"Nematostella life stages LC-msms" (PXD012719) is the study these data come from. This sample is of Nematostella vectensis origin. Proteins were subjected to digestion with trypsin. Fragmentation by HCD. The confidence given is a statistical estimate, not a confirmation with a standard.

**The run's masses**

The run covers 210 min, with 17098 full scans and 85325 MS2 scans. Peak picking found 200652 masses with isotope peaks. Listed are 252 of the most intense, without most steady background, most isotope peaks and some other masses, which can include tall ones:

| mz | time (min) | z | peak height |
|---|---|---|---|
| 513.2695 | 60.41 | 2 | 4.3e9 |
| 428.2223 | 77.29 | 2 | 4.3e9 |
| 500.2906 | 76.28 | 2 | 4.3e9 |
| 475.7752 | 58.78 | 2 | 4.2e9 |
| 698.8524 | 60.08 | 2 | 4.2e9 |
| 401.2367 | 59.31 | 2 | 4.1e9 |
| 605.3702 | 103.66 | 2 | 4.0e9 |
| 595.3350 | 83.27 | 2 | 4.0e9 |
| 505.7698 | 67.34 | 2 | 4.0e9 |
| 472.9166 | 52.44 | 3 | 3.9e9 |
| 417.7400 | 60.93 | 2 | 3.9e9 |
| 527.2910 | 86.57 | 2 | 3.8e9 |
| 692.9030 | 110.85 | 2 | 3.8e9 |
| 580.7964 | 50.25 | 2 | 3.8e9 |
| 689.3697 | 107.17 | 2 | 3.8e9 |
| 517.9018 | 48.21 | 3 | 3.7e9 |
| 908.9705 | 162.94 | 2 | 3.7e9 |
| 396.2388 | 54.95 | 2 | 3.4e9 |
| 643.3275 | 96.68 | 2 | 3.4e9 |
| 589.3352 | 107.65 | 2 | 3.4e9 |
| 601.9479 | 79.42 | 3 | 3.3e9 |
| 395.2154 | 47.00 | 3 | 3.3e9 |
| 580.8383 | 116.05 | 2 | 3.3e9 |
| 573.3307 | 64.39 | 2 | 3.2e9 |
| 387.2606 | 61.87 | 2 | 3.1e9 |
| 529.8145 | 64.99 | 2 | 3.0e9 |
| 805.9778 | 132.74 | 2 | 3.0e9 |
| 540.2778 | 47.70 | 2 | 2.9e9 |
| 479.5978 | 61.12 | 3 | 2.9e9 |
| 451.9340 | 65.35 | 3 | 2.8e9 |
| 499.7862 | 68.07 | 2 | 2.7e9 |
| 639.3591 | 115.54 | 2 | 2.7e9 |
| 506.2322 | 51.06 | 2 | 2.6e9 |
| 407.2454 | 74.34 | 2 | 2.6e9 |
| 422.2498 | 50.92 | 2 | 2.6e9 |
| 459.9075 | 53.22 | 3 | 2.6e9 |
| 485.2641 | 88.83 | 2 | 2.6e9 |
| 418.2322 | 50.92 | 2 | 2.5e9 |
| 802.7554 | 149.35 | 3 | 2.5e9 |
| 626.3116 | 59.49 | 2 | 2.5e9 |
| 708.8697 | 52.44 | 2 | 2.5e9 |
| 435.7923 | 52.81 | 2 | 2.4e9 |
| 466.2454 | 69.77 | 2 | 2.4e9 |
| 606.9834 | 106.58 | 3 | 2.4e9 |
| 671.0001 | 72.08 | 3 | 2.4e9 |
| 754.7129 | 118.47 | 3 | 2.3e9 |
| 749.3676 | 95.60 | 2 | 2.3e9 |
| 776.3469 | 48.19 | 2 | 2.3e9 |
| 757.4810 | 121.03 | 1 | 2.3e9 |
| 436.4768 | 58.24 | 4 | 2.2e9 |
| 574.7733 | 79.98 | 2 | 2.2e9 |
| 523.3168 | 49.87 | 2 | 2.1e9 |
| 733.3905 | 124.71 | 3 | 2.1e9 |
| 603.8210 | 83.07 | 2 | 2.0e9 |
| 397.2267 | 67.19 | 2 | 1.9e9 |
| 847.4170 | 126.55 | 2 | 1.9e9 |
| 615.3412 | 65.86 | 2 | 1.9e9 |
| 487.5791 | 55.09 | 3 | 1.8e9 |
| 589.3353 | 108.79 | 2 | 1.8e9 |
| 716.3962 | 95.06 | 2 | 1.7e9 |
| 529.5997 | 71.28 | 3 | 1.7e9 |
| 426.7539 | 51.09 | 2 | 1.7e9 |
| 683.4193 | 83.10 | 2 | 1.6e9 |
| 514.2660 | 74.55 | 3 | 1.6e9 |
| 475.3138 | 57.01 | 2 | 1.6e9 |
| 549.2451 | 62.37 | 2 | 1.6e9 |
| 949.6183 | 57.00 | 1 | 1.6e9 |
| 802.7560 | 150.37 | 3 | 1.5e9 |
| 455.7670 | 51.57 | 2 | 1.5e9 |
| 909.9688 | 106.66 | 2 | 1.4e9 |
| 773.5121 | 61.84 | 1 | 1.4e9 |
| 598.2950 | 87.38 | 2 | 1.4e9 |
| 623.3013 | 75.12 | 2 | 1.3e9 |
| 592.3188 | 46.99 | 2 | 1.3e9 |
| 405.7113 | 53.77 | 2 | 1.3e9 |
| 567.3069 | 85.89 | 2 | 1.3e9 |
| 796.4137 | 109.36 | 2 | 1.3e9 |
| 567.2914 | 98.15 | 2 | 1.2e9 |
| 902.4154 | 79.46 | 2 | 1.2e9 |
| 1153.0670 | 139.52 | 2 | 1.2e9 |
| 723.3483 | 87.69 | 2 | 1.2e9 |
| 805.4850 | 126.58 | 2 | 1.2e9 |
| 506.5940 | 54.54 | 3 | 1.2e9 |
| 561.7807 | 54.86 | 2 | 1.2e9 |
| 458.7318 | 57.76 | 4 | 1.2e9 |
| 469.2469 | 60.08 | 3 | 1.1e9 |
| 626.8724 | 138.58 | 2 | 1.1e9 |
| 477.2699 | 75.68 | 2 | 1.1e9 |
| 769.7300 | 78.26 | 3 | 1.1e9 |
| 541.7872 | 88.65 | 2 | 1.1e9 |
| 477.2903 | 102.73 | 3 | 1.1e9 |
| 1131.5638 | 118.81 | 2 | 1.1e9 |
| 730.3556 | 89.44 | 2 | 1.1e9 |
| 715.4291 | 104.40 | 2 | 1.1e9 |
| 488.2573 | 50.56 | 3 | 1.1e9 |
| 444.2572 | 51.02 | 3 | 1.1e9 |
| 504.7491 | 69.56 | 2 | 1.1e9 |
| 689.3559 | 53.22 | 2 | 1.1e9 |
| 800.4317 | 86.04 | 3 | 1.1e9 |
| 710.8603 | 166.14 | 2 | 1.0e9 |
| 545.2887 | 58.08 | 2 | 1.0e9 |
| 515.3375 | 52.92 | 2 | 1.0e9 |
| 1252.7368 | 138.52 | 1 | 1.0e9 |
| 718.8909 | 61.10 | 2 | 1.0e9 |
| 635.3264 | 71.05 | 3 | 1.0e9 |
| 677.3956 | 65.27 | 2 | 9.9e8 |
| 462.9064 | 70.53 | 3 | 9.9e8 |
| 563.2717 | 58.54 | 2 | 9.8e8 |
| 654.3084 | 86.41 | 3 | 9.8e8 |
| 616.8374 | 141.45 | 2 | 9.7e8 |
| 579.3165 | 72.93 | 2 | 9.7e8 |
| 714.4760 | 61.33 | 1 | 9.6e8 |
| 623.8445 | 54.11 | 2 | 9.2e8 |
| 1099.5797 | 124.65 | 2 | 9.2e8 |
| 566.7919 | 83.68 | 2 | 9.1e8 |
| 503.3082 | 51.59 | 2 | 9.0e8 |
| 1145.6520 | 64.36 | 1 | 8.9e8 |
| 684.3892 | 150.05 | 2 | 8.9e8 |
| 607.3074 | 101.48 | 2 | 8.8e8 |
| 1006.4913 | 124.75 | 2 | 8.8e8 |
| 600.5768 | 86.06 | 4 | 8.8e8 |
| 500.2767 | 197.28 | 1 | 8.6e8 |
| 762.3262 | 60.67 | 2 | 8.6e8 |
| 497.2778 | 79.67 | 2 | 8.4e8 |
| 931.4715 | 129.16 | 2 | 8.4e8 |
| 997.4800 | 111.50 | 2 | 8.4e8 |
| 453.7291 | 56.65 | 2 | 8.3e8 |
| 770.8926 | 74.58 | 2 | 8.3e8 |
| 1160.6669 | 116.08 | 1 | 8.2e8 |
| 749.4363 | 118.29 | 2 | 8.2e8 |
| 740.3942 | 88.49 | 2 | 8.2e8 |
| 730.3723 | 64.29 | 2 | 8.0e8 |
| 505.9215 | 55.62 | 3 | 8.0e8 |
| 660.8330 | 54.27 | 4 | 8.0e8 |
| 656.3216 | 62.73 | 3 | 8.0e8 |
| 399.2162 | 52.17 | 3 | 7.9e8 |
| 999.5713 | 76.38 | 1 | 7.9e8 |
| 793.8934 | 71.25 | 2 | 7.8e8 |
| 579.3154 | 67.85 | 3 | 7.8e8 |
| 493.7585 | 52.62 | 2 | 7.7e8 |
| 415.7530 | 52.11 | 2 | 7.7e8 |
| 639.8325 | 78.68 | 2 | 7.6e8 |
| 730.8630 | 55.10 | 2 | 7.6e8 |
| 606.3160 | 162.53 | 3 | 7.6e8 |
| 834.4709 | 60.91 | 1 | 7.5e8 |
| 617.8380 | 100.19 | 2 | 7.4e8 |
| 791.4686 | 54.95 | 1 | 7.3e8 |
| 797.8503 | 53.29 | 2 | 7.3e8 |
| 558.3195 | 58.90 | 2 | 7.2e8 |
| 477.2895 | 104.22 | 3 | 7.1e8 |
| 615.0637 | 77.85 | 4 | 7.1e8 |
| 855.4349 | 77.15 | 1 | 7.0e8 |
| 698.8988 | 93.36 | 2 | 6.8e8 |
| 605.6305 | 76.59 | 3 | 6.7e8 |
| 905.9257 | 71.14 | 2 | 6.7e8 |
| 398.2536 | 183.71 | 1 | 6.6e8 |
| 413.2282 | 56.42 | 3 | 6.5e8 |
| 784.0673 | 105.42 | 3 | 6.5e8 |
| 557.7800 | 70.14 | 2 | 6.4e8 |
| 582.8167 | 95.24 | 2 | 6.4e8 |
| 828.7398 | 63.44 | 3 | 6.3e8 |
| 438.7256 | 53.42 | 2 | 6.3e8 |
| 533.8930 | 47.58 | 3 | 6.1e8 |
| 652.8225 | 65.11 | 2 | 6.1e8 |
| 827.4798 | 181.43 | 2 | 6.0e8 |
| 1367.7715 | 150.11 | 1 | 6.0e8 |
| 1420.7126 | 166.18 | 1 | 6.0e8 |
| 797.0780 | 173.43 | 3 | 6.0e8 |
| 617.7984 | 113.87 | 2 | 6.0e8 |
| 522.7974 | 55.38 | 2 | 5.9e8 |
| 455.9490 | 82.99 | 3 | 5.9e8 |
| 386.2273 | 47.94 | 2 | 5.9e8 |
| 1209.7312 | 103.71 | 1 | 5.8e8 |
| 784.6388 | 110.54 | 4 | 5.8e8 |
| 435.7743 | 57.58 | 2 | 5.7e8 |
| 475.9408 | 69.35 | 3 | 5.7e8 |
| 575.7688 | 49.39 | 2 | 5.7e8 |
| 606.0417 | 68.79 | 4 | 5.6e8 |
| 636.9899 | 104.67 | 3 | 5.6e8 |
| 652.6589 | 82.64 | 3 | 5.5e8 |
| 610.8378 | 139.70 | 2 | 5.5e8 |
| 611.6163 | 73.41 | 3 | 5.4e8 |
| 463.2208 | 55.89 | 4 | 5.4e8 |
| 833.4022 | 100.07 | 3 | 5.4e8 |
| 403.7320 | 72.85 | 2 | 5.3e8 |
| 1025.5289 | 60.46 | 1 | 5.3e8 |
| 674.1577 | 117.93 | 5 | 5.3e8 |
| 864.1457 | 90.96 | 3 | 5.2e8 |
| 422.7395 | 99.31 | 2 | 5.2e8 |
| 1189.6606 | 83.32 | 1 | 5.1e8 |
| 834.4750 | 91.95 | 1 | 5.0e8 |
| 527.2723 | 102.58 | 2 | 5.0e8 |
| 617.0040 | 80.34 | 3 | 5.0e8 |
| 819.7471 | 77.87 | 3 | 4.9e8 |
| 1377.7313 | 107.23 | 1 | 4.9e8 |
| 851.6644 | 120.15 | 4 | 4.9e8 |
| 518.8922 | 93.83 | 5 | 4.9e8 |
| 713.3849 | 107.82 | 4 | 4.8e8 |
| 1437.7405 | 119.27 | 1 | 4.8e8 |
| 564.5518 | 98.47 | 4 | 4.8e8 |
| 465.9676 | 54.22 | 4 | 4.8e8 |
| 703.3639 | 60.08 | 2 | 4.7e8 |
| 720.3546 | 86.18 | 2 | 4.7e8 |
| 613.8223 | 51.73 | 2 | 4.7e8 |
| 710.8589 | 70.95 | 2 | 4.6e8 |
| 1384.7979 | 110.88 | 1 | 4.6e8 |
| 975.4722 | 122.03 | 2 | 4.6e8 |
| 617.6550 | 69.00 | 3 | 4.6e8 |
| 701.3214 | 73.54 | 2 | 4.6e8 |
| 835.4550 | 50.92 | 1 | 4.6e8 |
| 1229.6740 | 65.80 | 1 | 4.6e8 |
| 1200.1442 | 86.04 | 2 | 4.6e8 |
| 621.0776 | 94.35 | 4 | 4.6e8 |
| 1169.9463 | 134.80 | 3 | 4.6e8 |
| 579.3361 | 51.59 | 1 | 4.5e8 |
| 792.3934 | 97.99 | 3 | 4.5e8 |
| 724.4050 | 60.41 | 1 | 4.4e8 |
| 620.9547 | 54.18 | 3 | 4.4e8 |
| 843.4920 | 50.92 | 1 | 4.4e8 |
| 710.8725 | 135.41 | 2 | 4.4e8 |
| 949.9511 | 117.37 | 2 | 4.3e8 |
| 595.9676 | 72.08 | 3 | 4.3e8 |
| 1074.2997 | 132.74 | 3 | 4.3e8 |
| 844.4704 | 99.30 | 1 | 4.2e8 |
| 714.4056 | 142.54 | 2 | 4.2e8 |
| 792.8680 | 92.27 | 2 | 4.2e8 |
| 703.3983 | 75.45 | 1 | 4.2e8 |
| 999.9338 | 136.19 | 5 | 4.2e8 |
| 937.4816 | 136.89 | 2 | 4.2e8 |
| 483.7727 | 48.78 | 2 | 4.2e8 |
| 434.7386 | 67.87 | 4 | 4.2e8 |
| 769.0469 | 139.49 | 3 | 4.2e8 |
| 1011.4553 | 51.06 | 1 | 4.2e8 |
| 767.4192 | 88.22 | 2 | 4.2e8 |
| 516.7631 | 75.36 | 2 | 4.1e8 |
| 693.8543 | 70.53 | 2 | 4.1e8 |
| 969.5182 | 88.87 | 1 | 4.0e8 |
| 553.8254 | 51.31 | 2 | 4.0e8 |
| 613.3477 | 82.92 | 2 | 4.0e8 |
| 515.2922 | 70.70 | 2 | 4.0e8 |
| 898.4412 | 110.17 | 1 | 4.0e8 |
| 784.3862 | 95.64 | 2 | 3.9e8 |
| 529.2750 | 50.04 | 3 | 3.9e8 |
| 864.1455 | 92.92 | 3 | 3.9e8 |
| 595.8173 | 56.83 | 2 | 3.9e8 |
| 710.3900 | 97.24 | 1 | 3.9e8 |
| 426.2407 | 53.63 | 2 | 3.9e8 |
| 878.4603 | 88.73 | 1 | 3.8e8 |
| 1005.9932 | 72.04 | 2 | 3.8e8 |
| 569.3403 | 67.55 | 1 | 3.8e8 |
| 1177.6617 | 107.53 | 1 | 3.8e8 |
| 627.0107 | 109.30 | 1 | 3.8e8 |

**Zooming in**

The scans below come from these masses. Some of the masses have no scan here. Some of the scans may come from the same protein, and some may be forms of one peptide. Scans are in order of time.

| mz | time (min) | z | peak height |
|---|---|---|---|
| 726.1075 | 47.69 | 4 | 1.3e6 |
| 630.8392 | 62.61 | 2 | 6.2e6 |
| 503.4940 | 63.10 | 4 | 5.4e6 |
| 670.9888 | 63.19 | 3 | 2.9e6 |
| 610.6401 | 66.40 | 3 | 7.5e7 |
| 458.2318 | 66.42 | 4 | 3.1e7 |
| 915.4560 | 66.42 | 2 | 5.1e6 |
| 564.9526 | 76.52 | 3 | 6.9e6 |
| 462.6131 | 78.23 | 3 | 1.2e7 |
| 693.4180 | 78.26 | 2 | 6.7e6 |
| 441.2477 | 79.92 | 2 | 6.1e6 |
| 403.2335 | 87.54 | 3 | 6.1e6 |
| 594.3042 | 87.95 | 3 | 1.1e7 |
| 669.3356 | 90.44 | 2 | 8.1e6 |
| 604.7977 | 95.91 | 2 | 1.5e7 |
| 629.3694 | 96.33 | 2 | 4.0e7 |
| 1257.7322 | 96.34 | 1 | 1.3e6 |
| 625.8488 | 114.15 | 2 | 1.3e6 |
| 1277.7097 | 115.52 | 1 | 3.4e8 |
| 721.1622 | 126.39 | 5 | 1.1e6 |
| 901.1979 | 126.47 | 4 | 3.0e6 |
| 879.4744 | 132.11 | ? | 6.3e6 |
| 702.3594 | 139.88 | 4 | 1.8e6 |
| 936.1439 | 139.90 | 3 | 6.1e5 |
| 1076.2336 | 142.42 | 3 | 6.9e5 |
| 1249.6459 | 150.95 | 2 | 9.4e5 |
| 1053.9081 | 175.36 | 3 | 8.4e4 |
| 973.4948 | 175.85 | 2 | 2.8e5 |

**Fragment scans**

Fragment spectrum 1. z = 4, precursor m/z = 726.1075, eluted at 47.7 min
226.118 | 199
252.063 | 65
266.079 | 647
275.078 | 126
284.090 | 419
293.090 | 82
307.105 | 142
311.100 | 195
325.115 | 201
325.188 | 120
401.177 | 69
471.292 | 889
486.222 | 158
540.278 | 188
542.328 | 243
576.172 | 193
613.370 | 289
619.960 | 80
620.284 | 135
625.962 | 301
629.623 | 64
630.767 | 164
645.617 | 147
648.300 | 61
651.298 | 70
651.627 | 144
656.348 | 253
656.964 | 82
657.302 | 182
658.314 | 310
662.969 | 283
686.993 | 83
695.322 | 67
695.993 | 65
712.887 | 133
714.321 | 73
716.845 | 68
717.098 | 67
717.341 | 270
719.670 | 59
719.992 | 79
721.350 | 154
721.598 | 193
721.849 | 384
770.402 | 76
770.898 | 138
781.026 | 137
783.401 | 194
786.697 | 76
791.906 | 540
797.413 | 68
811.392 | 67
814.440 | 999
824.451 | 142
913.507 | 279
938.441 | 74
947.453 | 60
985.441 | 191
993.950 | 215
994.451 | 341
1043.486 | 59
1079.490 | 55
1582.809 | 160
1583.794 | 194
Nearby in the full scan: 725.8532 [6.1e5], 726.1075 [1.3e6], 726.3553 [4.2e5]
Interpreted peaks:
325.19 → internal-PQV
401.18 → b3
471.29 → y4
486.22 → b8++
542.33 → y5
613.37 → y6
620.28 → b17+++
630.77 → b11++
658.31 → b5
662.97 → b18+++
695.99 → b19+++
721.35 → parent-NH3++++
721.60 → parent-NH3++++ 13C
721.85 → parent-NH3++++ 13C2
786.70 → b22+++
797.41 → y8-NH3
814.44 → y8
913.51 → y9
985.44 → b18-NH3++
993.95 → b18++
994.45 → b18++ 13C
1043.49 → b19++
Leading candidate: ERDEKPTDSSDKPTTNGQVSNAAPQVK picked at isotope +2 [good, 90%]

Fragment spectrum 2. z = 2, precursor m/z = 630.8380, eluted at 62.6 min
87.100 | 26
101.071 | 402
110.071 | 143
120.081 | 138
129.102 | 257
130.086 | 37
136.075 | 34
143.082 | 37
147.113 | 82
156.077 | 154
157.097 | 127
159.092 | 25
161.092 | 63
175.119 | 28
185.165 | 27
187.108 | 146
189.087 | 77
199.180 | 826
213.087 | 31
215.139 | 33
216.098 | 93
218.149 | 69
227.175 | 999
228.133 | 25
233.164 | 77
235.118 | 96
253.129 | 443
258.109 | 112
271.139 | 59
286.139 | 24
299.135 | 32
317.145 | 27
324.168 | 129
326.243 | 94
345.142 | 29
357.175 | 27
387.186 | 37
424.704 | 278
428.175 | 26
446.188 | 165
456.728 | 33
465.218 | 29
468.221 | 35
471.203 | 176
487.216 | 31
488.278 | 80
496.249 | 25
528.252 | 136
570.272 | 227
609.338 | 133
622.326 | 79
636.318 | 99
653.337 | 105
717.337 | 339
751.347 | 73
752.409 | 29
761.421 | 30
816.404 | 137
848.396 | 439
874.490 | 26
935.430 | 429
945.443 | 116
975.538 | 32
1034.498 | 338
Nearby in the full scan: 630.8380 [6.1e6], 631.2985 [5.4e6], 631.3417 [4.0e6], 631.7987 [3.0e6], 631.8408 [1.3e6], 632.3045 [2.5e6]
Interpreted peaks:
129.10 → y1-H2O
130.09 → y1-NH3
147.11 → y1
161.09 → internal-TS-CO
187.11 → internal-VS
189.09 → internal-TS
199.18 → a2
213.09 → internal-PD
227.18 → b2
326.24 → b3
424.70 → y8++
468.22 → y9++
622.33 → parent-NH3++
636.32 → y6
751.35 → y7
848.40 → y8
935.43 → y9
1034.50 → y10
Leading candidate: LLVSPDTSDSVK [firm, 99%]

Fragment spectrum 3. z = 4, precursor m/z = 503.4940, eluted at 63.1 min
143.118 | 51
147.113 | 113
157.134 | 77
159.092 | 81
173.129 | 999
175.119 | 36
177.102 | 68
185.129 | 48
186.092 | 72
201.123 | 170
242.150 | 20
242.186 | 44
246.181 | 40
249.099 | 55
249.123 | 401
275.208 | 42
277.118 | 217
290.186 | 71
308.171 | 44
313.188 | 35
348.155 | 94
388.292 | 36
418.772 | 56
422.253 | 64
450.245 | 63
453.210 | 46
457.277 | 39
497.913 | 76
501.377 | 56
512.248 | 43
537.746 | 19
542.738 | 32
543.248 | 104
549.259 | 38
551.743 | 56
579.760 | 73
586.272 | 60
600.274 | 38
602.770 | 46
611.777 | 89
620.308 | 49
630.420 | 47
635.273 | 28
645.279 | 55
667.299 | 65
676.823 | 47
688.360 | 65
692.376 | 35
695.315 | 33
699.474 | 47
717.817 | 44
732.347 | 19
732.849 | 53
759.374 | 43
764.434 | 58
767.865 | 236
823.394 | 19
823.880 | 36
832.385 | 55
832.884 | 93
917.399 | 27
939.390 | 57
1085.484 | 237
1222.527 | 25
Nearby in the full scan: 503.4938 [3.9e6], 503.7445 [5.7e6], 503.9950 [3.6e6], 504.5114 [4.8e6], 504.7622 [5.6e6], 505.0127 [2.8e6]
Interpreted peaks:
147.11 → y1
157.13 → internal-AL-CO
173.13 → a2
185.13 → internal-AL
201.12 → b2
242.15 → internal-LQ
246.18 → y2
249.12 → internal-FE-CO
277.12 → internal-FE
313.19 → internal-ALQ
348.16 → internal-FEA
450.25 → internal-ALQH
512.25 → y13+++
543.25 → y9++
602.77 → y10-H2O++
611.78 → y10++
620.31 → y5
667.30 → y11-NH3++
732.35 → y12++
767.87 → y13++
823.88 → y14-NH3++
832.39 → y14++
832.88 → y14++ 13C
917.40 → y7
1085.48 → y9
Leading candidate: TVFEALQHPAC[+57.0215]HENMVK [firm, 99%]

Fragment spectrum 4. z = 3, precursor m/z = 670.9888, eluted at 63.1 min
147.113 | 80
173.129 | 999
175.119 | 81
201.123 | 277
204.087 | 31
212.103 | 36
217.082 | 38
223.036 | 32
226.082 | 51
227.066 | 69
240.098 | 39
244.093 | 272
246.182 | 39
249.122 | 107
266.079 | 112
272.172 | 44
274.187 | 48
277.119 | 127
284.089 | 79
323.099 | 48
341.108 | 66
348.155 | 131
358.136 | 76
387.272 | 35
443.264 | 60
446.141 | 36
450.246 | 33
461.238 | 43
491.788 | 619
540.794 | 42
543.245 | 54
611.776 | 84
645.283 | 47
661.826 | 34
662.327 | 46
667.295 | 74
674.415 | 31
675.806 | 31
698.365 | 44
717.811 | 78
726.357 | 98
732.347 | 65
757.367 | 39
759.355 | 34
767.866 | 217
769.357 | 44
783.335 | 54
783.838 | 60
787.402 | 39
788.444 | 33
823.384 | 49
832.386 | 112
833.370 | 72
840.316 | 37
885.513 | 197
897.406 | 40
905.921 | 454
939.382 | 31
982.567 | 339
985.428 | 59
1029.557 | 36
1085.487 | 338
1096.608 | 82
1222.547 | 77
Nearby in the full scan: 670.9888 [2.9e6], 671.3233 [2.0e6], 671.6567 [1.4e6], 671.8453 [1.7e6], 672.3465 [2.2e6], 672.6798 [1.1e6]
Same neutral mass as scan 3, at another charge and at about the same time. Recurring here: that scan's y1, y2, y9, y9++, y10++, y12++, y13++ and y14++.
Interpreted peaks:
147.11 → y1
173.13 → a2
201.12 → b2
226.08 → internal-EN-H2O
244.09 → internal-EN
246.18 → y2
249.12 → internal-FE-CO
277.12 → internal-FE
348.16 → internal-FEA
450.25 → internal-ALQH
461.24 → internal-FEAL
543.25 → y9++
611.78 → y10++
667.30 → y11-NH3++
675.81 → y11++
732.35 → y12++
757.37 → y6
759.36 → y13-NH3++
767.87 → y13++
823.38 → y14-H2O++
832.39 → y14++
897.41 → y15-NH3++
905.92 → y15++
1085.49 → y9
1222.55 → y10
Leading candidate: TVFEALQHPAC[+57.0215]HENMVK [firm, 99%]

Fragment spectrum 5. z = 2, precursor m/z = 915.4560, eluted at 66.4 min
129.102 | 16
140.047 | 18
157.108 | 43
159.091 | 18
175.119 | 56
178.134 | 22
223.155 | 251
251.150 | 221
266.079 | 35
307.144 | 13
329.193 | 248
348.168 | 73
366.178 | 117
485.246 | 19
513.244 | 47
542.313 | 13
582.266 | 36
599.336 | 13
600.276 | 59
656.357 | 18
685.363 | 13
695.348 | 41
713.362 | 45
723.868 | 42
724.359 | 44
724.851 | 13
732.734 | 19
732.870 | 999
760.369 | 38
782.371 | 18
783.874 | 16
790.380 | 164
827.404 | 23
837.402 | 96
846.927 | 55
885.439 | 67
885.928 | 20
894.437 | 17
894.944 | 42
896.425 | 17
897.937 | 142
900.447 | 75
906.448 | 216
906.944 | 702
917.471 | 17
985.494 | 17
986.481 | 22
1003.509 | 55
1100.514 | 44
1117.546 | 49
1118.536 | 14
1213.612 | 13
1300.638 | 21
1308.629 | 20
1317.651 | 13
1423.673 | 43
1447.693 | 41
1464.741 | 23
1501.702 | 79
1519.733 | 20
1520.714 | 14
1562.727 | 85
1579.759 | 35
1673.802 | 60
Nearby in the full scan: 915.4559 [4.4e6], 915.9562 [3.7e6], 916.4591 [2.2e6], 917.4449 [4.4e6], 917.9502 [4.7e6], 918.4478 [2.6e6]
Interpreted peaks:
157.11 → y1-H2O
175.12 → y1
223.16 → a2
251.15 → b2
329.19 → y3
348.17 → b3-H2O
366.18 → b3
485.25 → a4
513.24 → b4
542.31 → y5
582.27 → b5-H2O
599.34 → y6
600.28 → b5
656.36 → y7
685.36 → a6
695.35 → b6-H2O
713.36 → b6
723.87 → y14-H2O++
724.36 → y14-NH3++
732.87 → y14++
790.38 → y15++
827.40 → b7
846.93 → y16++
896.43 → b8-H2O
906.45 → parent-H2O++
906.94 → parent-NH3++
985.49 → y10-H2O
986.48 → y10-NH3
1003.51 → y10
1100.51 → y11-NH3
1117.55 → y11
1213.61 → y12-NH3
1300.64 → y13-NH3
1317.65 → y13
1447.69 → y14-NH3
1464.74 → y14
1501.70 → b14
1562.73 → y15-NH3
1579.76 → y15
Leading candidate: HIDFSLNSPYGGGRPGR [firm, 99%]

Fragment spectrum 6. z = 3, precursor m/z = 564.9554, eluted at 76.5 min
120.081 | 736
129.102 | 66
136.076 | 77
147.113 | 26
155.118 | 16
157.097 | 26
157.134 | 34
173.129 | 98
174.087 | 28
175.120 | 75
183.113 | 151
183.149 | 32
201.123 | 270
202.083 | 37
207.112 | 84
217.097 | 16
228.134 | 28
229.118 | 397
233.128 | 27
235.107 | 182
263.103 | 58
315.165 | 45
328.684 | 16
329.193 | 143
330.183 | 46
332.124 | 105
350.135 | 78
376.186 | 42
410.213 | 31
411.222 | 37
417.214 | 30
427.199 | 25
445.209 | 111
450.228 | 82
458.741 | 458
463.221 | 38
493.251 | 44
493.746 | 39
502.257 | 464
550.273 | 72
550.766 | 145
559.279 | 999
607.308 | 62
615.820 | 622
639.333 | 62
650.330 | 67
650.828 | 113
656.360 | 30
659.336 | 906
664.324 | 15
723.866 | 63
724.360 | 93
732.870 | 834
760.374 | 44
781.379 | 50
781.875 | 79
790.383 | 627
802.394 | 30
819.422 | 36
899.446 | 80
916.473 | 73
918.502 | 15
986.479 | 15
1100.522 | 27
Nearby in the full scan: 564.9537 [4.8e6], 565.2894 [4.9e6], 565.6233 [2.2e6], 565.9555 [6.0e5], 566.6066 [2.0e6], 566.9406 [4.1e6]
Relative to scan 5, this peptide measures about 137.05 Da lighter. Shared peaks include scan 5's y1, y3, y7, y14++ and y15++. Moved by the same mass: that scan's b3 to 229.12 (b2 here), b4 to 376.19 (b3 here), b5 to 463.22 (b4 here).
Interpreted peaks:
120.08 → imm(F)
136.08 → imm(Y)
174.09 → internal-NS-CO
175.12 → y1
201.12 → a2
202.08 → internal-NS
207.11 → internal-FS-CO
217.10 → internal-FS-H2O
228.13 → internal-LN
229.12 → b2
235.11 → internal-FS
263.10 → internal-DF
315.17 → internal-SLN
328.68 → y7++
329.19 → y3
332.12 → internal-DFS-H2O
350.14 → internal-DFS
376.19 → b3
410.21 → y8++
445.21 → b4-H2O
450.23 → y9-NH3++
458.74 → y9++
463.22 → b4
493.25 → y10-H2O++
493.75 → y10-NH3++
502.26 → y10++
550.27 → y11-H2O++
550.77 → y11-NH3++
559.28 → y11++
607.31 → y12-NH3++
615.82 → y12++
639.33 → y7-NH3
650.33 → y13-H2O++
650.83 → y13-NH3++
656.36 → y7
659.34 → y13++
723.87 → y14-H2O++
724.36 → y14-NH3++
732.87 → y14++
781.38 → y15-H2O++
781.88 → y15-NH3++
790.38 → y15++
802.39 → y8-NH3
819.42 → y8
899.45 → y9-NH3
916.47 → y9
986.48 → y10-NH3
1100.52 → y11-NH3
Leading candidate: IDFSLNSPYGGGRPGR [firm, 99%]

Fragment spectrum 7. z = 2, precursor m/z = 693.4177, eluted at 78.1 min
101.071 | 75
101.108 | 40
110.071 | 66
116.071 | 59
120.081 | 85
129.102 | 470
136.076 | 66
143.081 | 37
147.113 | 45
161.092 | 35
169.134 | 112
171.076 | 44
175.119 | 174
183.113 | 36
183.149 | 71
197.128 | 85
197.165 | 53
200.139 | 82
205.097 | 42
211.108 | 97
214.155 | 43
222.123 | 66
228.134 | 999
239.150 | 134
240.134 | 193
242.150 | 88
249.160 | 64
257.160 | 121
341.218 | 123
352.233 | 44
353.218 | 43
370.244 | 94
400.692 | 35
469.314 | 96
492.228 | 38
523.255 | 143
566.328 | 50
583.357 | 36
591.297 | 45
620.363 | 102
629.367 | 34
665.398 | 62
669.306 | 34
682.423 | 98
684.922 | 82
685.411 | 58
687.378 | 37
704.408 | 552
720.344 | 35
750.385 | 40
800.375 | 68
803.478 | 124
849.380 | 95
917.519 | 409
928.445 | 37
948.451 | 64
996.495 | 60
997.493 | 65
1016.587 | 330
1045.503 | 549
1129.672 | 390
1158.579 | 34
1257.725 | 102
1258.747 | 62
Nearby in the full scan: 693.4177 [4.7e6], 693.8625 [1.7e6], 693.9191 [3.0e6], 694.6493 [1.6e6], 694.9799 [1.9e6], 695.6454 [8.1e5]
Interpreted peaks:
101.07 → imm(Q)
101.11 → a1
120.08 → imm(F)
169.13 → internal-VP-CO
175.12 → y1
197.13 → internal-VP
214.16 → internal-QL-CO
239.15 → b2-H2O
240.13 → b2-NH3
242.15 → internal-QL
257.16 → b2
341.22 → internal-QLV
352.23 → b3-H2O
353.22 → b3-NH3
370.24 → b3
469.31 → b4
566.33 → b5-NH3
583.36 → b5
620.36 → y11-H2O++
629.37 → y11++
665.40 → b6-NH3
682.42 → b6
687.38 → y6-NH3
704.41 → y6
803.48 → y7
917.52 → y8
1016.59 → y9
1129.67 → y10
1257.73 → y11
Leading candidate: KQLVNVPSFVVR [firm, 99%]

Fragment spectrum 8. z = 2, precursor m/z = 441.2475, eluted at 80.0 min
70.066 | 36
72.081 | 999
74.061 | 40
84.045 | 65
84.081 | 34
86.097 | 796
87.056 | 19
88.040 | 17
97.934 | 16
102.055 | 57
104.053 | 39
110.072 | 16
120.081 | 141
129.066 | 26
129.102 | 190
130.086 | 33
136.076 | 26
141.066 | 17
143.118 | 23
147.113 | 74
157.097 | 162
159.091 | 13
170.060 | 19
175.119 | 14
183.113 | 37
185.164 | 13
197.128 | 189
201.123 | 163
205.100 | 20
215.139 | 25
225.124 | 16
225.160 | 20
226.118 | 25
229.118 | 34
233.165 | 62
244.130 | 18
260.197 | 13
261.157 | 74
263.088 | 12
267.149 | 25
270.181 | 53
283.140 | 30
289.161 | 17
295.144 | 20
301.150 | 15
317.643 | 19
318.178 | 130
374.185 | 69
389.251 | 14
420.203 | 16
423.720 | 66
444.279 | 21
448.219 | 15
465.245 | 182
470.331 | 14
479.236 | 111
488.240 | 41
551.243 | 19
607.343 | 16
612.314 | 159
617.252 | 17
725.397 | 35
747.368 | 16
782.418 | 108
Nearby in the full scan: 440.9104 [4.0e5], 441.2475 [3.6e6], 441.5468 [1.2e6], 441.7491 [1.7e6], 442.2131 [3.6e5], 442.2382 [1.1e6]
Interpreted peaks:
72.08 → imm(V)
84.08 → imm(K-NH3)
86.10 → imm(L/I)
87.06 → imm(N)
120.08 → imm(F)
129.10 → a2
130.09 → y1-NH3
147.11 → y1
157.10 → b2
244.13 → y2-NH3
261.16 → y2
267.15 → internal-FF-CO
270.18 → b3
295.14 → internal-FF
301.15 → y3-NH3
318.18 → y3
448.22 → y4-NH3
465.25 → y4
612.31 → y5
725.40 → y6
782.42 → y7
Leading candidate: VGLFFGNK [firm, 99%]

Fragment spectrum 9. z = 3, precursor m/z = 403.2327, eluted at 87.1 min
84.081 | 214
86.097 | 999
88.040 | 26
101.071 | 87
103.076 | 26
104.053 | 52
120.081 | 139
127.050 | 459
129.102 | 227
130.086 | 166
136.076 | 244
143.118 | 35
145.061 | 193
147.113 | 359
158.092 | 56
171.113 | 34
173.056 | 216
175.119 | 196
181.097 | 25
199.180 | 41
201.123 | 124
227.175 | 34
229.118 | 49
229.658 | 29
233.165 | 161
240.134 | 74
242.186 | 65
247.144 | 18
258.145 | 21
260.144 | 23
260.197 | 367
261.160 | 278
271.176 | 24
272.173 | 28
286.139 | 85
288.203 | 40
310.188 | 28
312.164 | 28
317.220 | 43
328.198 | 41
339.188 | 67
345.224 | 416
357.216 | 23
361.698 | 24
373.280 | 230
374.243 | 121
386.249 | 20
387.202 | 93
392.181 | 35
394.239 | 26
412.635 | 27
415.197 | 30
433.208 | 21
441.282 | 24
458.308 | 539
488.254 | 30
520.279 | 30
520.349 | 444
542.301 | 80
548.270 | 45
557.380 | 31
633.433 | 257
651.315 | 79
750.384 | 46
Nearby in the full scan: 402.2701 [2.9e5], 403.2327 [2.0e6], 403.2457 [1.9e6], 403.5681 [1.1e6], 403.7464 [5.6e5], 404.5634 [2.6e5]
Interpreted peaks:
84.08 → imm(K-NH3)
86.10 → imm(L/I)
88.04 → imm(D)
104.05 → imm(M)
136.08 → imm(Y)
158.09 → y1-NH3
175.12 → y1
229.66 → y4++
260.14 → b2
271.18 → y2-NH3
288.20 → y2
328.20 → y3-NH3
345.22 → y3
357.22 → internal-KLD
392.18 → internal-LDY
441.28 → y4-NH3
458.31 → y4
488.25 → b4
520.28 → internal-KLDY
557.38 → y5
651.32 → b5
750.38 → b6
Leading candidate: MKLDYVLGLR [firm, 99%]

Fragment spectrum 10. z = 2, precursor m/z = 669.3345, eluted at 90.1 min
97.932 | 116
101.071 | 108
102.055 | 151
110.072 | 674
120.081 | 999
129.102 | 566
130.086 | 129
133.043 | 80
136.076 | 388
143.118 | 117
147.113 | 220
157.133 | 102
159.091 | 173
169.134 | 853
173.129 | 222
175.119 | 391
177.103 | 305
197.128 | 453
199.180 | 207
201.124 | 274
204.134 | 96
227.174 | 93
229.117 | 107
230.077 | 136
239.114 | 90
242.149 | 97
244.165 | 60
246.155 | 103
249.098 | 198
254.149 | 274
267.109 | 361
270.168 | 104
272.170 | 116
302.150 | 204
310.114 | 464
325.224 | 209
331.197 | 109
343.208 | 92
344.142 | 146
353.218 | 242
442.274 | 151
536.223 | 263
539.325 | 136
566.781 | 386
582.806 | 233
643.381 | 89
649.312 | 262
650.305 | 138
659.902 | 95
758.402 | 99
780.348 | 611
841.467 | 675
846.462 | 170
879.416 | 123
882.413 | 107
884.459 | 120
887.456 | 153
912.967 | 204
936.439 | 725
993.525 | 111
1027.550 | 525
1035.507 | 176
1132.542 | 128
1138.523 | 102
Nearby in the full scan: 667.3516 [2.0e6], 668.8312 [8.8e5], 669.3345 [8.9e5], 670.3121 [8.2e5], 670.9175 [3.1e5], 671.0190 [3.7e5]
Interpreted peaks:
120.08 → imm(F)
133.04 → imm(C(cam))
175.12 → y1
177.10 → a2
254.15 → internal-PVG
302.15 → b3
353.22 → internal-PVGV
536.22 → y4
566.78 → y10++
649.31 → y5
780.35 → y6
879.42 → y7
936.44 → y8
1035.51 → y9
Leading candidate: GFPVGVMLSNC[+57.0215]R picked at isotope +1 [good, 90%]

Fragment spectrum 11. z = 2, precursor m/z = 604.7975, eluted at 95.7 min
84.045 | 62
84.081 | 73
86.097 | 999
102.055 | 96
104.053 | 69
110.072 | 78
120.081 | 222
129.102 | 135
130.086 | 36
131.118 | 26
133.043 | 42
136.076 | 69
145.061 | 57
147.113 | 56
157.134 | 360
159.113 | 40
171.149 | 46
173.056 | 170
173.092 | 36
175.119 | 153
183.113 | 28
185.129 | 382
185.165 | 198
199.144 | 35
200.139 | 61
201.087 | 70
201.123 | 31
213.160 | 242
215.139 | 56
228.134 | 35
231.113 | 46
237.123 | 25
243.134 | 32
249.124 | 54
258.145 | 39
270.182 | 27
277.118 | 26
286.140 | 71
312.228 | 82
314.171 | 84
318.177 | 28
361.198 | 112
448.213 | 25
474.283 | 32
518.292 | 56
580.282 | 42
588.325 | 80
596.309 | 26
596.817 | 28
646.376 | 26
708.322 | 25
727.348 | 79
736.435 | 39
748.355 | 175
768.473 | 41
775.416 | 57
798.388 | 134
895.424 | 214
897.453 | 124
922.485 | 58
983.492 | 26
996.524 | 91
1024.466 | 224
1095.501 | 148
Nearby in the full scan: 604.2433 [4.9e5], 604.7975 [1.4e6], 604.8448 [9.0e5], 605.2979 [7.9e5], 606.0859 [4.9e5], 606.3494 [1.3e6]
Interpreted peaks:
84.05 → imm(E-H2O)
86.10 → imm(L/I)
102.06 → imm(E)
120.08 → imm(F)
133.04 → imm(C(cam))
157.13 → a2
173.09 → internal-AE-CO
175.12 → y1
185.13 → b2
200.14 → internal-NL-CO
201.09 → internal-AE
228.13 → internal-NL
249.12 → internal-EF-CO
277.12 → internal-EF
314.17 → b3
361.20 → y2
448.21 → y6++
474.28 → y3
588.33 → y4
748.36 → y5
895.42 → y6
1024.47 → y7
1095.50 → y8
Leading candidate: IAEFC[+57.0215]NLWR [firm, 99%]

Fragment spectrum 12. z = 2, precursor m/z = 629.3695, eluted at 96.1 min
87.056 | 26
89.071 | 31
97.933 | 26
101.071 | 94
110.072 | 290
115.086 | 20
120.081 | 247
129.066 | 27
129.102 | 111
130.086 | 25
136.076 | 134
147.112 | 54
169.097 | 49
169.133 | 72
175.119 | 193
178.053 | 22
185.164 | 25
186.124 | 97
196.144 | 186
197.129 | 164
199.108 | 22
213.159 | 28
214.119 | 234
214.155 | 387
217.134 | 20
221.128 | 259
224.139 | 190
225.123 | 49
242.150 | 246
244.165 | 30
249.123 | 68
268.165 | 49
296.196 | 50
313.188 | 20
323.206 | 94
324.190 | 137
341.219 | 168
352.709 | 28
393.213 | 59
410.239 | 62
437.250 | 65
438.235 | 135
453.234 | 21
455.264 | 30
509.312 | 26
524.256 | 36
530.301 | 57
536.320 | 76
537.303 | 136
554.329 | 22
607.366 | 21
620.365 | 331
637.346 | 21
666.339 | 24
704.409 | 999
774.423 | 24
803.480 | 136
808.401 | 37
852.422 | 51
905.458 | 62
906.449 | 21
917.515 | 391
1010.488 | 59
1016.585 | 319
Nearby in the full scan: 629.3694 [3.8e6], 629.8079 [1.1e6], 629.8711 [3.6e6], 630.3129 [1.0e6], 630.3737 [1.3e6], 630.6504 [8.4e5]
Against scan 7, this peptide measures about 128.10 Da lighter. The peaks in common include that scan's y1, y6, y7, y8 and y9. Shifted by that mass: scan 7's b3 to 242.15 (b2 here), b4 to 341.22 (b3 here), b5 to 455.26 (b4 here), b6 to 554.33 (b5 here).
Interpreted peaks:
87.06 → imm(N)
101.07 → a1
120.08 → imm(F)
169.13 → internal-VP-CO
175.12 → y1
185.16 → internal-LV-CO
186.12 → internal-VN-CO
197.13 → internal-VP
213.16 → internal-LV
214.12 → internal-VN
214.16 → a2
224.14 → b2-H2O
225.12 → b2-NH3
242.15 → b2
313.19 → internal-VNV
323.21 → b3-H2O
324.19 → b3-NH3
341.22 → b3
352.71 → y6++
410.24 → internal-VNVP
437.25 → b4-H2O
438.24 → b4-NH3
455.26 → b4
530.30 → internal-PSFVV
536.32 → b5-H2O
537.30 → b5-NH3
554.33 → b5
607.37 → y5
620.37 → parent-H2O++
704.41 → y6
803.48 → y7
917.52 → y8
1016.59 → y9
Leading candidate: QLVNVPSFVVR [firm, 99%]

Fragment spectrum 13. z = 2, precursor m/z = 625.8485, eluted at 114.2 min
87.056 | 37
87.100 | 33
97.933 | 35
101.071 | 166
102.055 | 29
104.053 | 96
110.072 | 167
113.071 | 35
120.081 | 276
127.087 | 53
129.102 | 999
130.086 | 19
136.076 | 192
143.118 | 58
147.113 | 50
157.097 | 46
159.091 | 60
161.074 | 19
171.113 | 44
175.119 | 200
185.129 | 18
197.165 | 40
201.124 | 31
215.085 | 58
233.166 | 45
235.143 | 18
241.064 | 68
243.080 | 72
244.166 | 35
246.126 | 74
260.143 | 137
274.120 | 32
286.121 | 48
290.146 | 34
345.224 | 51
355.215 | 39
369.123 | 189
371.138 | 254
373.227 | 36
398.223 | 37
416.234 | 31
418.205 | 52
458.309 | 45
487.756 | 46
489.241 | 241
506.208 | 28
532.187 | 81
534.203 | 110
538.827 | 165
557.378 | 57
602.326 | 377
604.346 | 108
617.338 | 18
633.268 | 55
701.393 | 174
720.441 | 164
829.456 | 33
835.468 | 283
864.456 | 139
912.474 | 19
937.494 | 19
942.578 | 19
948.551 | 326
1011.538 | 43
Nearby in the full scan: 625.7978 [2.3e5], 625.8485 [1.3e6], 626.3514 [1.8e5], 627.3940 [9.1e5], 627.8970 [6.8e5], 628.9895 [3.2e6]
Against scan 9, the neutral mass is about 43.01 Da heavier. Recurring here: scan 9's y1, y3, y4 and y5.
Interpreted peaks:
104.05 → imm(M)
136.08 → imm(Y)
175.12 → y1
286.12 → b2-NH3
345.22 → y3
398.22 → b3-H2O
416.23 → b3
458.31 → y4
538.83 → y9++
557.38 → y5
617.34 → parent-NH3++
720.44 → y6
835.47 → y7
948.55 → y8
Leading candidate: [+43.0058]-MKLDYVLGLR [good, 85%]; alternatively none of these [speculative, 15%]

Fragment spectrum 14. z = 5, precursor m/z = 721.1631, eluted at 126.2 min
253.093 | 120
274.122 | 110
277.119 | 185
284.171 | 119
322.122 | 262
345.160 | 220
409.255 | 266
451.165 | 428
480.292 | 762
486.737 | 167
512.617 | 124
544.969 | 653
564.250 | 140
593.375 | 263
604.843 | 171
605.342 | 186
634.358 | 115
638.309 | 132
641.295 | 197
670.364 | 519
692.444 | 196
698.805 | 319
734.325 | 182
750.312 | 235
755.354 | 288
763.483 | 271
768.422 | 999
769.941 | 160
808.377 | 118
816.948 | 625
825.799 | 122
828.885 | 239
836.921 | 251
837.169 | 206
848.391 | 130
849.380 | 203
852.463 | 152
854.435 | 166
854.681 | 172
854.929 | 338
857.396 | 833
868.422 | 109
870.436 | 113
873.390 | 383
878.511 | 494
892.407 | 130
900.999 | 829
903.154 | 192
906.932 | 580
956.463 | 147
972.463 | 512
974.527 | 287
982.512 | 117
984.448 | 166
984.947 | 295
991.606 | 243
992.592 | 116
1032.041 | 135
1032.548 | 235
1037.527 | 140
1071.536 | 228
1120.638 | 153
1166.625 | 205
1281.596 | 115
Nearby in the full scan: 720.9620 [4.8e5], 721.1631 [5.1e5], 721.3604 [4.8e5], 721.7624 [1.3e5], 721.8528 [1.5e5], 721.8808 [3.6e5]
Interpreted peaks:
409.26 → y6++
512.62 → y12+++
544.97 → y13+++
604.84 → y9++
605.34 → y9++ 13C
670.36 → y10++
768.42 → y12++
816.95 → y13++
852.46 → y14++
901.00 → y15++
974.53 → y16++
984.45 → b17++
984.95 → b17++ 13C
1032.04 → y17++
1032.55 → y17++ 13C
Leading candidate: NAASFNDEKYFIHDFPAPPVMYLDYLRPIR picked at isotope +2 [good, 85%]; alternatively none of these [speculative, 15%]

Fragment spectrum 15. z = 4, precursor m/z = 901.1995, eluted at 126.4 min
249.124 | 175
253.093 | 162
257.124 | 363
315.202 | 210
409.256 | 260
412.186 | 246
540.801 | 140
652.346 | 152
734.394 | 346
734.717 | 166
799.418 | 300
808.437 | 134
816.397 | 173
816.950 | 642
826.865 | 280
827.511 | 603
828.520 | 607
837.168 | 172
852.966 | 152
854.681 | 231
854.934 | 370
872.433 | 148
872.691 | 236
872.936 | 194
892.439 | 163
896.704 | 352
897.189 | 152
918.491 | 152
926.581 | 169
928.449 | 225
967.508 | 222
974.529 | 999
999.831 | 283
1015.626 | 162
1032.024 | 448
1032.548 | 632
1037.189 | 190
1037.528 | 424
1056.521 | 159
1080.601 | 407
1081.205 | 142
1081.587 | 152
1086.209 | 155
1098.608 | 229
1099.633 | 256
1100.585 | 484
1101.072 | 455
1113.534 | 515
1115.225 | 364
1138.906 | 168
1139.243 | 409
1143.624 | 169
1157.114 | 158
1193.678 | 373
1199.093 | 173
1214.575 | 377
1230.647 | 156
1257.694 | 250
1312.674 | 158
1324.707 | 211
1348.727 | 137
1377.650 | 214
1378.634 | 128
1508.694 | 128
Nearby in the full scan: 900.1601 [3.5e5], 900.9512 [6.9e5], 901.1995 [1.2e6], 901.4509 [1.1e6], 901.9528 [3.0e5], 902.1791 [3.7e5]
Interpreted peaks:
257.12 → b3
409.26 → y6++
808.44 → y13-NH3++
816.95 → y13++
826.87 → b14++
974.53 → y16++
1037.19 → y25+++
1037.53 → y25+++ 13C
1086.21 → y26+++
1115.23 → y27+++
1138.91 → y28+++
1139.24 → y28+++ 13C
1157.11 → y19++
1230.65 → y20++
Leading candidate: NAASFNDEKYFIHDFPAPPVMYLDYLRPIR picked at isotope +2 [fair, 80%]; alternatively NAASFN[+0.9840]DEKYFIHDFPAPPVMYLDYLRPIR picked at isotope +1 [speculative, 10%]

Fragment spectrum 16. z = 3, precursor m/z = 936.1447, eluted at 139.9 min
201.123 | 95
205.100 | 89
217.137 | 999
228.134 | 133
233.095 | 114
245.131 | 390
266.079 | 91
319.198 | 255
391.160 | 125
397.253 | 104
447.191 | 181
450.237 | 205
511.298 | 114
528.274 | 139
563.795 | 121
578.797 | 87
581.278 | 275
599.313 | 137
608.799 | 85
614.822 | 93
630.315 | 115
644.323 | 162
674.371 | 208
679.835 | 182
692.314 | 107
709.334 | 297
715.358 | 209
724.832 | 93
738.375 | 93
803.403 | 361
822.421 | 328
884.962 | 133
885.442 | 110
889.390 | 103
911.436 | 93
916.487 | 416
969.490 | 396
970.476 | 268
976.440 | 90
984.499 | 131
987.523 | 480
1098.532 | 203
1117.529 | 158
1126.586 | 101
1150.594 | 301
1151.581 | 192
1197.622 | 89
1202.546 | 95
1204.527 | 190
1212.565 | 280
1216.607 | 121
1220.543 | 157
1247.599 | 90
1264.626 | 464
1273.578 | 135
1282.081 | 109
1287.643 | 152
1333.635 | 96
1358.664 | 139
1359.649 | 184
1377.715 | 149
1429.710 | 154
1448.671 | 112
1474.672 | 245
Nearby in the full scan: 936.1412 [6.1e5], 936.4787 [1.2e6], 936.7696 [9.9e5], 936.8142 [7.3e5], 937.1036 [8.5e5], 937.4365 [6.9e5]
Interpreted peaks:
205.10 → a2
233.10 → b2
397.25 → y3
450.24 → y7-NH3++
511.30 → y4
608.80 → b10++
644.32 → b11++
674.37 → y5
679.84 → b12++
715.36 → b13++
738.38 → internal-PFWHAV
803.40 → y6
916.49 → y7
970.48 → b8
987.52 → y8
1117.53 → b9
1150.59 → y9
1216.61 → b10
1247.60 → y10-NH3
1264.63 → y10
1287.64 → b11
1358.66 → b12
1377.72 → y11
1429.71 → b13
Leading candidate: MTPFWHAVFVAAALNYAIEYNHLK [firm, 99%]
Probably mixed in: MISDIDKDGSGTIDFNEFLQMMTAK [z=3] - b2 245.13, y3 319.20, b4 447.19, y5 581.28, y6 709.33, y7 822.42, y8 969.49, y9 1098.53, b12 1220.54, b13 1333.64, y11 1359.65, y12 1474.67

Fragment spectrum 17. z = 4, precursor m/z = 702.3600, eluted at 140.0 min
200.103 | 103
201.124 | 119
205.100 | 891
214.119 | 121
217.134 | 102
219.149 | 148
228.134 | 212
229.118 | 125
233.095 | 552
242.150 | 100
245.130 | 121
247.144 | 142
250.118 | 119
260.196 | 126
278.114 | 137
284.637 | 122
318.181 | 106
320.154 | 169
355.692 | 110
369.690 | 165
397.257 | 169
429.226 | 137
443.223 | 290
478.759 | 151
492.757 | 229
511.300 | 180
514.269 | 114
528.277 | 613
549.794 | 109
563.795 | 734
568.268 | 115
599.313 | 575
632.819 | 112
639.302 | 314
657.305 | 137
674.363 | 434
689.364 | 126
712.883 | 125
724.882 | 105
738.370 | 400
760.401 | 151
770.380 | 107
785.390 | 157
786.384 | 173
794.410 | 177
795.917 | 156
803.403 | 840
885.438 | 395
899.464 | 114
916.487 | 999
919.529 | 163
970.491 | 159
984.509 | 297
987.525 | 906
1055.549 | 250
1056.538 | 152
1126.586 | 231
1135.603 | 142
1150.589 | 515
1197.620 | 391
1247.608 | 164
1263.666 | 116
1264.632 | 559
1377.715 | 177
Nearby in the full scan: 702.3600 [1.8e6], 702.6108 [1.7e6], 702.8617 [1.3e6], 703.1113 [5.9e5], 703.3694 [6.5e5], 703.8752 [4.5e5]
Same neutral mass as scan 16, at another charge and at about the same time. Shared peaks include that scan's y4, y5, y6, y7, y8, y9, y10 and y11.
Interpreted peaks:
205.10 → a2
214.12 → internal-AAA
217.13 → internal-PF-CO
219.15 → internal-VF-CO
228.13 → internal-LN
233.10 → b2
242.15 → internal-VAA
245.13 → internal-PF
247.14 → internal-VF
250.12 → internal-NY-CO
260.20 → y2
278.11 → internal-NY
318.18 → internal-AVF
397.26 → y3
511.30 → y4
568.27 → internal-PFWH
632.82 → y10++
639.30 → internal-PFWHA
674.36 → y5
689.36 → y11++
724.88 → y12++
738.37 → internal-PFWHAV
760.40 → y13++
785.39 → y6-H2O
786.38 → y6-NH3
795.92 → y14++
803.40 → y6
899.46 → y7-NH3
916.49 → y7
970.49 → y8-NH3
987.53 → y8
1150.59 → y9
1247.61 → y10-NH3
1264.63 → y10
1377.72 → y11
Leading candidate: MTPFWHAVFVAAALNYAIEYNHLK [firm, 99%]

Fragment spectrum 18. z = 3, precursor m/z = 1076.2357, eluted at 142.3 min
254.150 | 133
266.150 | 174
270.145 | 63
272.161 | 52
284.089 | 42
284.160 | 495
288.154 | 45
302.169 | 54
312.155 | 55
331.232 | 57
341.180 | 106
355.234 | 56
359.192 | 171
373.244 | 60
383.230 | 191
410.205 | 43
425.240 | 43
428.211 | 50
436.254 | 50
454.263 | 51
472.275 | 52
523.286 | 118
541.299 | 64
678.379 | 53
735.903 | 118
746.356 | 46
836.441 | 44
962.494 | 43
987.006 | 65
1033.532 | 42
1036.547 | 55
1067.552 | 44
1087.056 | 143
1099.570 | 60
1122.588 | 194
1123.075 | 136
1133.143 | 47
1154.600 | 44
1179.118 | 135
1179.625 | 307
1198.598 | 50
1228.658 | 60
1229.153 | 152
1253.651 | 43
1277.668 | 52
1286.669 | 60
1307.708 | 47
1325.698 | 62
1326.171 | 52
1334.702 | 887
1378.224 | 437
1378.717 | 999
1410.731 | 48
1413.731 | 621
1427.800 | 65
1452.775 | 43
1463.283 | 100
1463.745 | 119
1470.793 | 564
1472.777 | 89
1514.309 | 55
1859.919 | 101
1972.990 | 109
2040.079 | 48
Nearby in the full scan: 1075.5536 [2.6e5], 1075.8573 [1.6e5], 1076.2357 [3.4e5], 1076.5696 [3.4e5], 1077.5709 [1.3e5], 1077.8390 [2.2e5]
Interpreted peaks:
254.15 → internal-TVA-H2O
270.15 → internal-STV-H2O
272.16 → internal-TVA
284.16 → b3-H2O
288.15 → internal-STV
302.17 → b3
312.16 → internal-PDV
331.23 → y3
359.19 → internal-STVA
383.23 → b4-H2O
425.24 → internal-PDVL
454.26 → b5-H2O
472.28 → b5
541.30 → b6-H2O
678.38 → y12-H2O++
735.90 → y13++
987.01 → y17++
1036.55 → y18++
1087.06 → y19++
1122.59 → y20++
1179.12 → y21++
1179.63 → y21++ 13C
1228.66 → y22++
1229.15 → y22++ 13C
1277.67 → y23-NH3++
1325.70 → y24-H2O++
1326.17 → y24-NH3++
1334.70 → y24++
1378.22 → y25++
1378.72 → y25++ 13C
1413.73 → y26++
1452.78 → y13-H2O
1463.28 → y27++
1470.79 → y13
1859.92 → y16
1972.99 → y17
Leading candidate: LSTVASPDVLATVLEEMPPFPERESSILAK [good, 90%]

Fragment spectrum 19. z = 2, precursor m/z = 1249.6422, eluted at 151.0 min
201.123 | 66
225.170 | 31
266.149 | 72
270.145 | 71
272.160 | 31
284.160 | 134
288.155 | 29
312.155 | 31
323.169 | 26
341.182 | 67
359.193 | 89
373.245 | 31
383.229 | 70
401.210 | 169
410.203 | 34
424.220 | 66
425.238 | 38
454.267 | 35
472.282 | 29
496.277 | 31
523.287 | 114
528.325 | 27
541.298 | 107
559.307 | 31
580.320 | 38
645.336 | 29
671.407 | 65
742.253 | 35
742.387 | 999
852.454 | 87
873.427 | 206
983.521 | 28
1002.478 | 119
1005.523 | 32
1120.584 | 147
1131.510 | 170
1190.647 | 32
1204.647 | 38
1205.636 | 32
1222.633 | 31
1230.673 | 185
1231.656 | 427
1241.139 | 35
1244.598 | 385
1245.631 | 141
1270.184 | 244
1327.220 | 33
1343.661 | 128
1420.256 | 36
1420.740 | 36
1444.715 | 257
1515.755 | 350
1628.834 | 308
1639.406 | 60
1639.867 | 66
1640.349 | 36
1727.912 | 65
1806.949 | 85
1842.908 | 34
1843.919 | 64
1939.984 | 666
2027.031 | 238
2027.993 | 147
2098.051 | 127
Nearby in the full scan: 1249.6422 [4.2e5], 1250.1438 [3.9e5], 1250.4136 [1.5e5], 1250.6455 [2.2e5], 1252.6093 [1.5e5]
Relative to scan 18, the neutral mass is about 728.42 Da lighter. Shared peaks include scan 18's b5. Moved by the same mass: scan 18's y13 to 742.39 (y6 here), y16 to 1131.51 (y9 here), y17 to 1244.60 (y10 here).
Interpreted peaks:
201.12 → b2
270.15 → internal-STV-H2O
272.16 → internal-TVA
284.16 → b3-H2O
288.16 → internal-STV
312.16 → internal-PDV
359.19 → internal-STVA
383.23 → b4-H2O
401.21 → y3
425.24 → internal-PDVL
454.27 → b5-H2O
472.28 → b5
496.28 → internal-PDVLA
541.30 → b6-H2O
559.31 → b6
645.34 → y5
742.39 → y6
852.45 → b9-H2O
873.43 → y7
1002.48 → y8
1131.51 → y9
1241.14 → parent-NH3++
1244.60 → y10
1343.66 → y11
1444.72 → y12
1515.76 → y13
1628.83 → y14
1727.91 → y15
1842.91 → y16
1843.92 → y16 13C
1939.98 → y17
2027.03 → y18
2098.05 → b20
Leading candidate: LSTVASPDVLATVLEEMPPFPER [firm, 99%]

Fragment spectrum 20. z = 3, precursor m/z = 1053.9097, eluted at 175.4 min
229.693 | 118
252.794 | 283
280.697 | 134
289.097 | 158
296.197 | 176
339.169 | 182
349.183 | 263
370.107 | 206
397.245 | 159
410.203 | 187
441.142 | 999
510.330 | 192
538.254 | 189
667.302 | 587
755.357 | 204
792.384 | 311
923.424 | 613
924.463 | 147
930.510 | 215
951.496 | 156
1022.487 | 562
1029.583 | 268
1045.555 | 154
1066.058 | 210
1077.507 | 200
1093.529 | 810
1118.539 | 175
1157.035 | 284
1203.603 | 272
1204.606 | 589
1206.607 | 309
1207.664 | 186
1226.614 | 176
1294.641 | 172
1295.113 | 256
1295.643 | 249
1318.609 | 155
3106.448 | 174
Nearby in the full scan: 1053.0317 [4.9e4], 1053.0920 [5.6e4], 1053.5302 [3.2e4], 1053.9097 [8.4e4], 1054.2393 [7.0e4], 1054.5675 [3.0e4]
Interpreted peaks:
349.18 → y3
397.25 → b4-H2O
510.33 → b5-H2O
792.38 → y7
923.42 → y8
930.51 → b9
1022.49 → y9
1029.58 → b10
1093.53 → y10
1206.61 → y11
Leading candidate: TIISLLSSDVPGVQSSLALALAVMSENLSSR picked at isotope +1 [fair, 80%]; alternatively TIISLLSSDVPGVQ[+0.9840]SSLALALAVMSENLSSR [speculative, 10%]

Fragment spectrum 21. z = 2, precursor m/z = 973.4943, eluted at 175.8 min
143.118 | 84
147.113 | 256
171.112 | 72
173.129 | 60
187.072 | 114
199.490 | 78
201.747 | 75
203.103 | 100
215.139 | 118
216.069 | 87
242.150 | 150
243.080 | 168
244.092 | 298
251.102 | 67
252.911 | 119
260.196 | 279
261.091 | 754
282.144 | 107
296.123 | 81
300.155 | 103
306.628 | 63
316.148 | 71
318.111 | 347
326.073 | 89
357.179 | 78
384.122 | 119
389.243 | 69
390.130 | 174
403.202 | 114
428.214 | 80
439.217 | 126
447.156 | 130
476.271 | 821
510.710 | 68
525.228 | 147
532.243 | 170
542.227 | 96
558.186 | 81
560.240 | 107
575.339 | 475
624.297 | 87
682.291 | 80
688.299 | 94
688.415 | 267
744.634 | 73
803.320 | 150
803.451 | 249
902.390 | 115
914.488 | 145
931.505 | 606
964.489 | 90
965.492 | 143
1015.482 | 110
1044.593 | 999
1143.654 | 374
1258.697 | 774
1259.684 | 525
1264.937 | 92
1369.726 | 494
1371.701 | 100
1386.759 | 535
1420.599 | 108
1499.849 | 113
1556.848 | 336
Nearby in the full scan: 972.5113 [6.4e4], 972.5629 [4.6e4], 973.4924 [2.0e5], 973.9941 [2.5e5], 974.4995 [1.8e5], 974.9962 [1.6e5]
Interpreted peaks:
147.11 → y1
242.15 → internal-LQ
243.08 → b2-H2O
244.09 → internal-QD
260.20 → y2
261.09 → b2
316.15 → internal-VSE
357.18 → internal-LQD
389.24 → y3
476.27 → y4
575.34 → y5
688.30 → b5
688.42 → y6
803.45 → y7
902.39 → b7
914.49 → y8-NH3
931.51 → y8
964.49 → parent-H2O++
1015.48 → b8
1044.59 → y9
1143.65 → y10
1258.70 → y11
1369.73 → y12-NH3
1386.76 → y12
1499.85 → y13
Leading candidate: MEWLQDVIQDIVSEIK [fair, 75%]; alternatively none of these [speculative, 25%]

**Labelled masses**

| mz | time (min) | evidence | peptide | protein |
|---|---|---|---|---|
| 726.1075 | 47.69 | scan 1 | ERDEKPTDSSDKPTTNGQVSNAAPQVK picked at isotope +2 | AP-2 complex subunit alpha (A7RH33) |
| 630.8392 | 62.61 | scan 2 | LLVSPDTSDSVK | AP-2 complex subunit alpha (A7RH33) |
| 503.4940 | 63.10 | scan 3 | TVFEALQHPAC[+57.0215]HENMVK | AP-2 complex subunit alpha (A7RH33) |
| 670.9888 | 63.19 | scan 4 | TVFEALQHPAC[+57.0215]HENMVK | AP-2 complex subunit alpha (A7RH33) |
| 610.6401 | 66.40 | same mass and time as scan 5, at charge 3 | HIDFSLNSPYGGGRPGR | Small ribosomal subunit protein uS4 (A7SS49) |
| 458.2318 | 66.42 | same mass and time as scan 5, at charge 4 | HIDFSLNSPYGGGRPGR | Small ribosomal subunit protein uS4 (A7SS49) |
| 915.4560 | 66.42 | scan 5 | HIDFSLNSPYGGGRPGR | Small ribosomal subunit protein uS4 (A7SS49) |
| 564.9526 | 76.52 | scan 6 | IDFSLNSPYGGGRPGR | Small ribosomal subunit protein uS4 (A7SS49) |
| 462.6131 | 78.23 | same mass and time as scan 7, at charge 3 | KQLVNVPSFVVR | Small ribosomal subunit protein uS4 (A7SS49) |
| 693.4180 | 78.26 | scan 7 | KQLVNVPSFVVR | Small ribosomal subunit protein uS4 (A7SS49) |
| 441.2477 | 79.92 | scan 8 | VGLFFGNK | AP-2 complex subunit alpha (A7RH33) |
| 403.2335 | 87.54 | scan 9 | MKLDYVLGLR | Small ribosomal subunit protein uS4 (A7SS49) |
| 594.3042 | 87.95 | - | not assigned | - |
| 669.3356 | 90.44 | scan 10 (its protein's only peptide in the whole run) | GFPVGVMLSNC[+57.0215]R picked at isotope +1 | ATP-grasp domain-containing protein (A7SLX8) (rests on one peptide) |
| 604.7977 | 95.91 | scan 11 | IAEFC[+57.0215]NLWR | alpha-galactosidase (A7T0R0) |
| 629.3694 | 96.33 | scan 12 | QLVNVPSFVVR | Small ribosomal subunit protein uS4 (A7SS49) |
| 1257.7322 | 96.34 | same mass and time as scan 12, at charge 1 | QLVNVPSFVVR | Small ribosomal subunit protein uS4 (A7SS49) |
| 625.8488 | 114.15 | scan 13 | [+43.0058]-MKLDYVLGLR | Small ribosomal subunit protein uS4 (A7SS49) |
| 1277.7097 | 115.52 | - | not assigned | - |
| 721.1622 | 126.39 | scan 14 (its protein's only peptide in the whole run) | NAASFNDEKYFIHDFPAPPVMYLDYLRPIR picked at isotope +2 | ATP-grasp domain-containing protein (A7SLX8) (rests on one peptide) |
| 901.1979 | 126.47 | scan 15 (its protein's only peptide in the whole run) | NAASFNDEKYFIHDFPAPPVMYLDYLRPIR picked at isotope +2 (uncertain) | ATP-grasp domain-containing protein (A7SLX8) (rests on one peptide) |
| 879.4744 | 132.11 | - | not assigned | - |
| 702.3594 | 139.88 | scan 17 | MTPFWHAVFVAAALNYAIEYNHLK | Uncharacterized protein (A7SH21) |
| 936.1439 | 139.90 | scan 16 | MTPFWHAVFVAAALNYAIEYNHLK | Uncharacterized protein (A7SH21) |
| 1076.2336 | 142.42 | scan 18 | LSTVASPDVLATVLEEMPPFPERESSILAK | AP-2 complex subunit alpha (A7RH33) |
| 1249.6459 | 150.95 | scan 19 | LSTVASPDVLATVLEEMPPFPER | AP-2 complex subunit alpha (A7RH33) |
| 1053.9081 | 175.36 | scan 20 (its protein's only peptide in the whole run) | TIISLLSSDVPGVQSSLALALAVMSENLSSR picked at isotope +1 (uncertain) | Armadillo repeat-containing protein 3 (A7SCU6) (rests on one peptide) |
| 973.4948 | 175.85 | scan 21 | MEWLQDVIQDIVSEIK (uncertain) | - |

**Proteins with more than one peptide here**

- Scans 1, 2, 3, 4, 8, 18 and 19: 6 peptides of AP-2 complex subunit alpha (NEMVEDRAFT_v1g236331, A7RH33). These scans cover residues 153-164, 481-497, 585-614, 625-651 and 741-748 of its 943 residues.
- Scans 5, 6, 7, 9, 12 and 13: 5 peptides of Small ribosomal subunit protein uS4 (NEMVEDRAFT_v1g237468, A7SS49). These scans cover residues 89-98, 136-147 and 153-169 of its 190 residues.
- Scans 10, 14 and 15: 2 peptides of ATP-grasp domain-containing protein (NEMVEDRAFT_v1g237361, A7SLX8). These scans cover residues 36-65 and 318-329 of its 390 residues.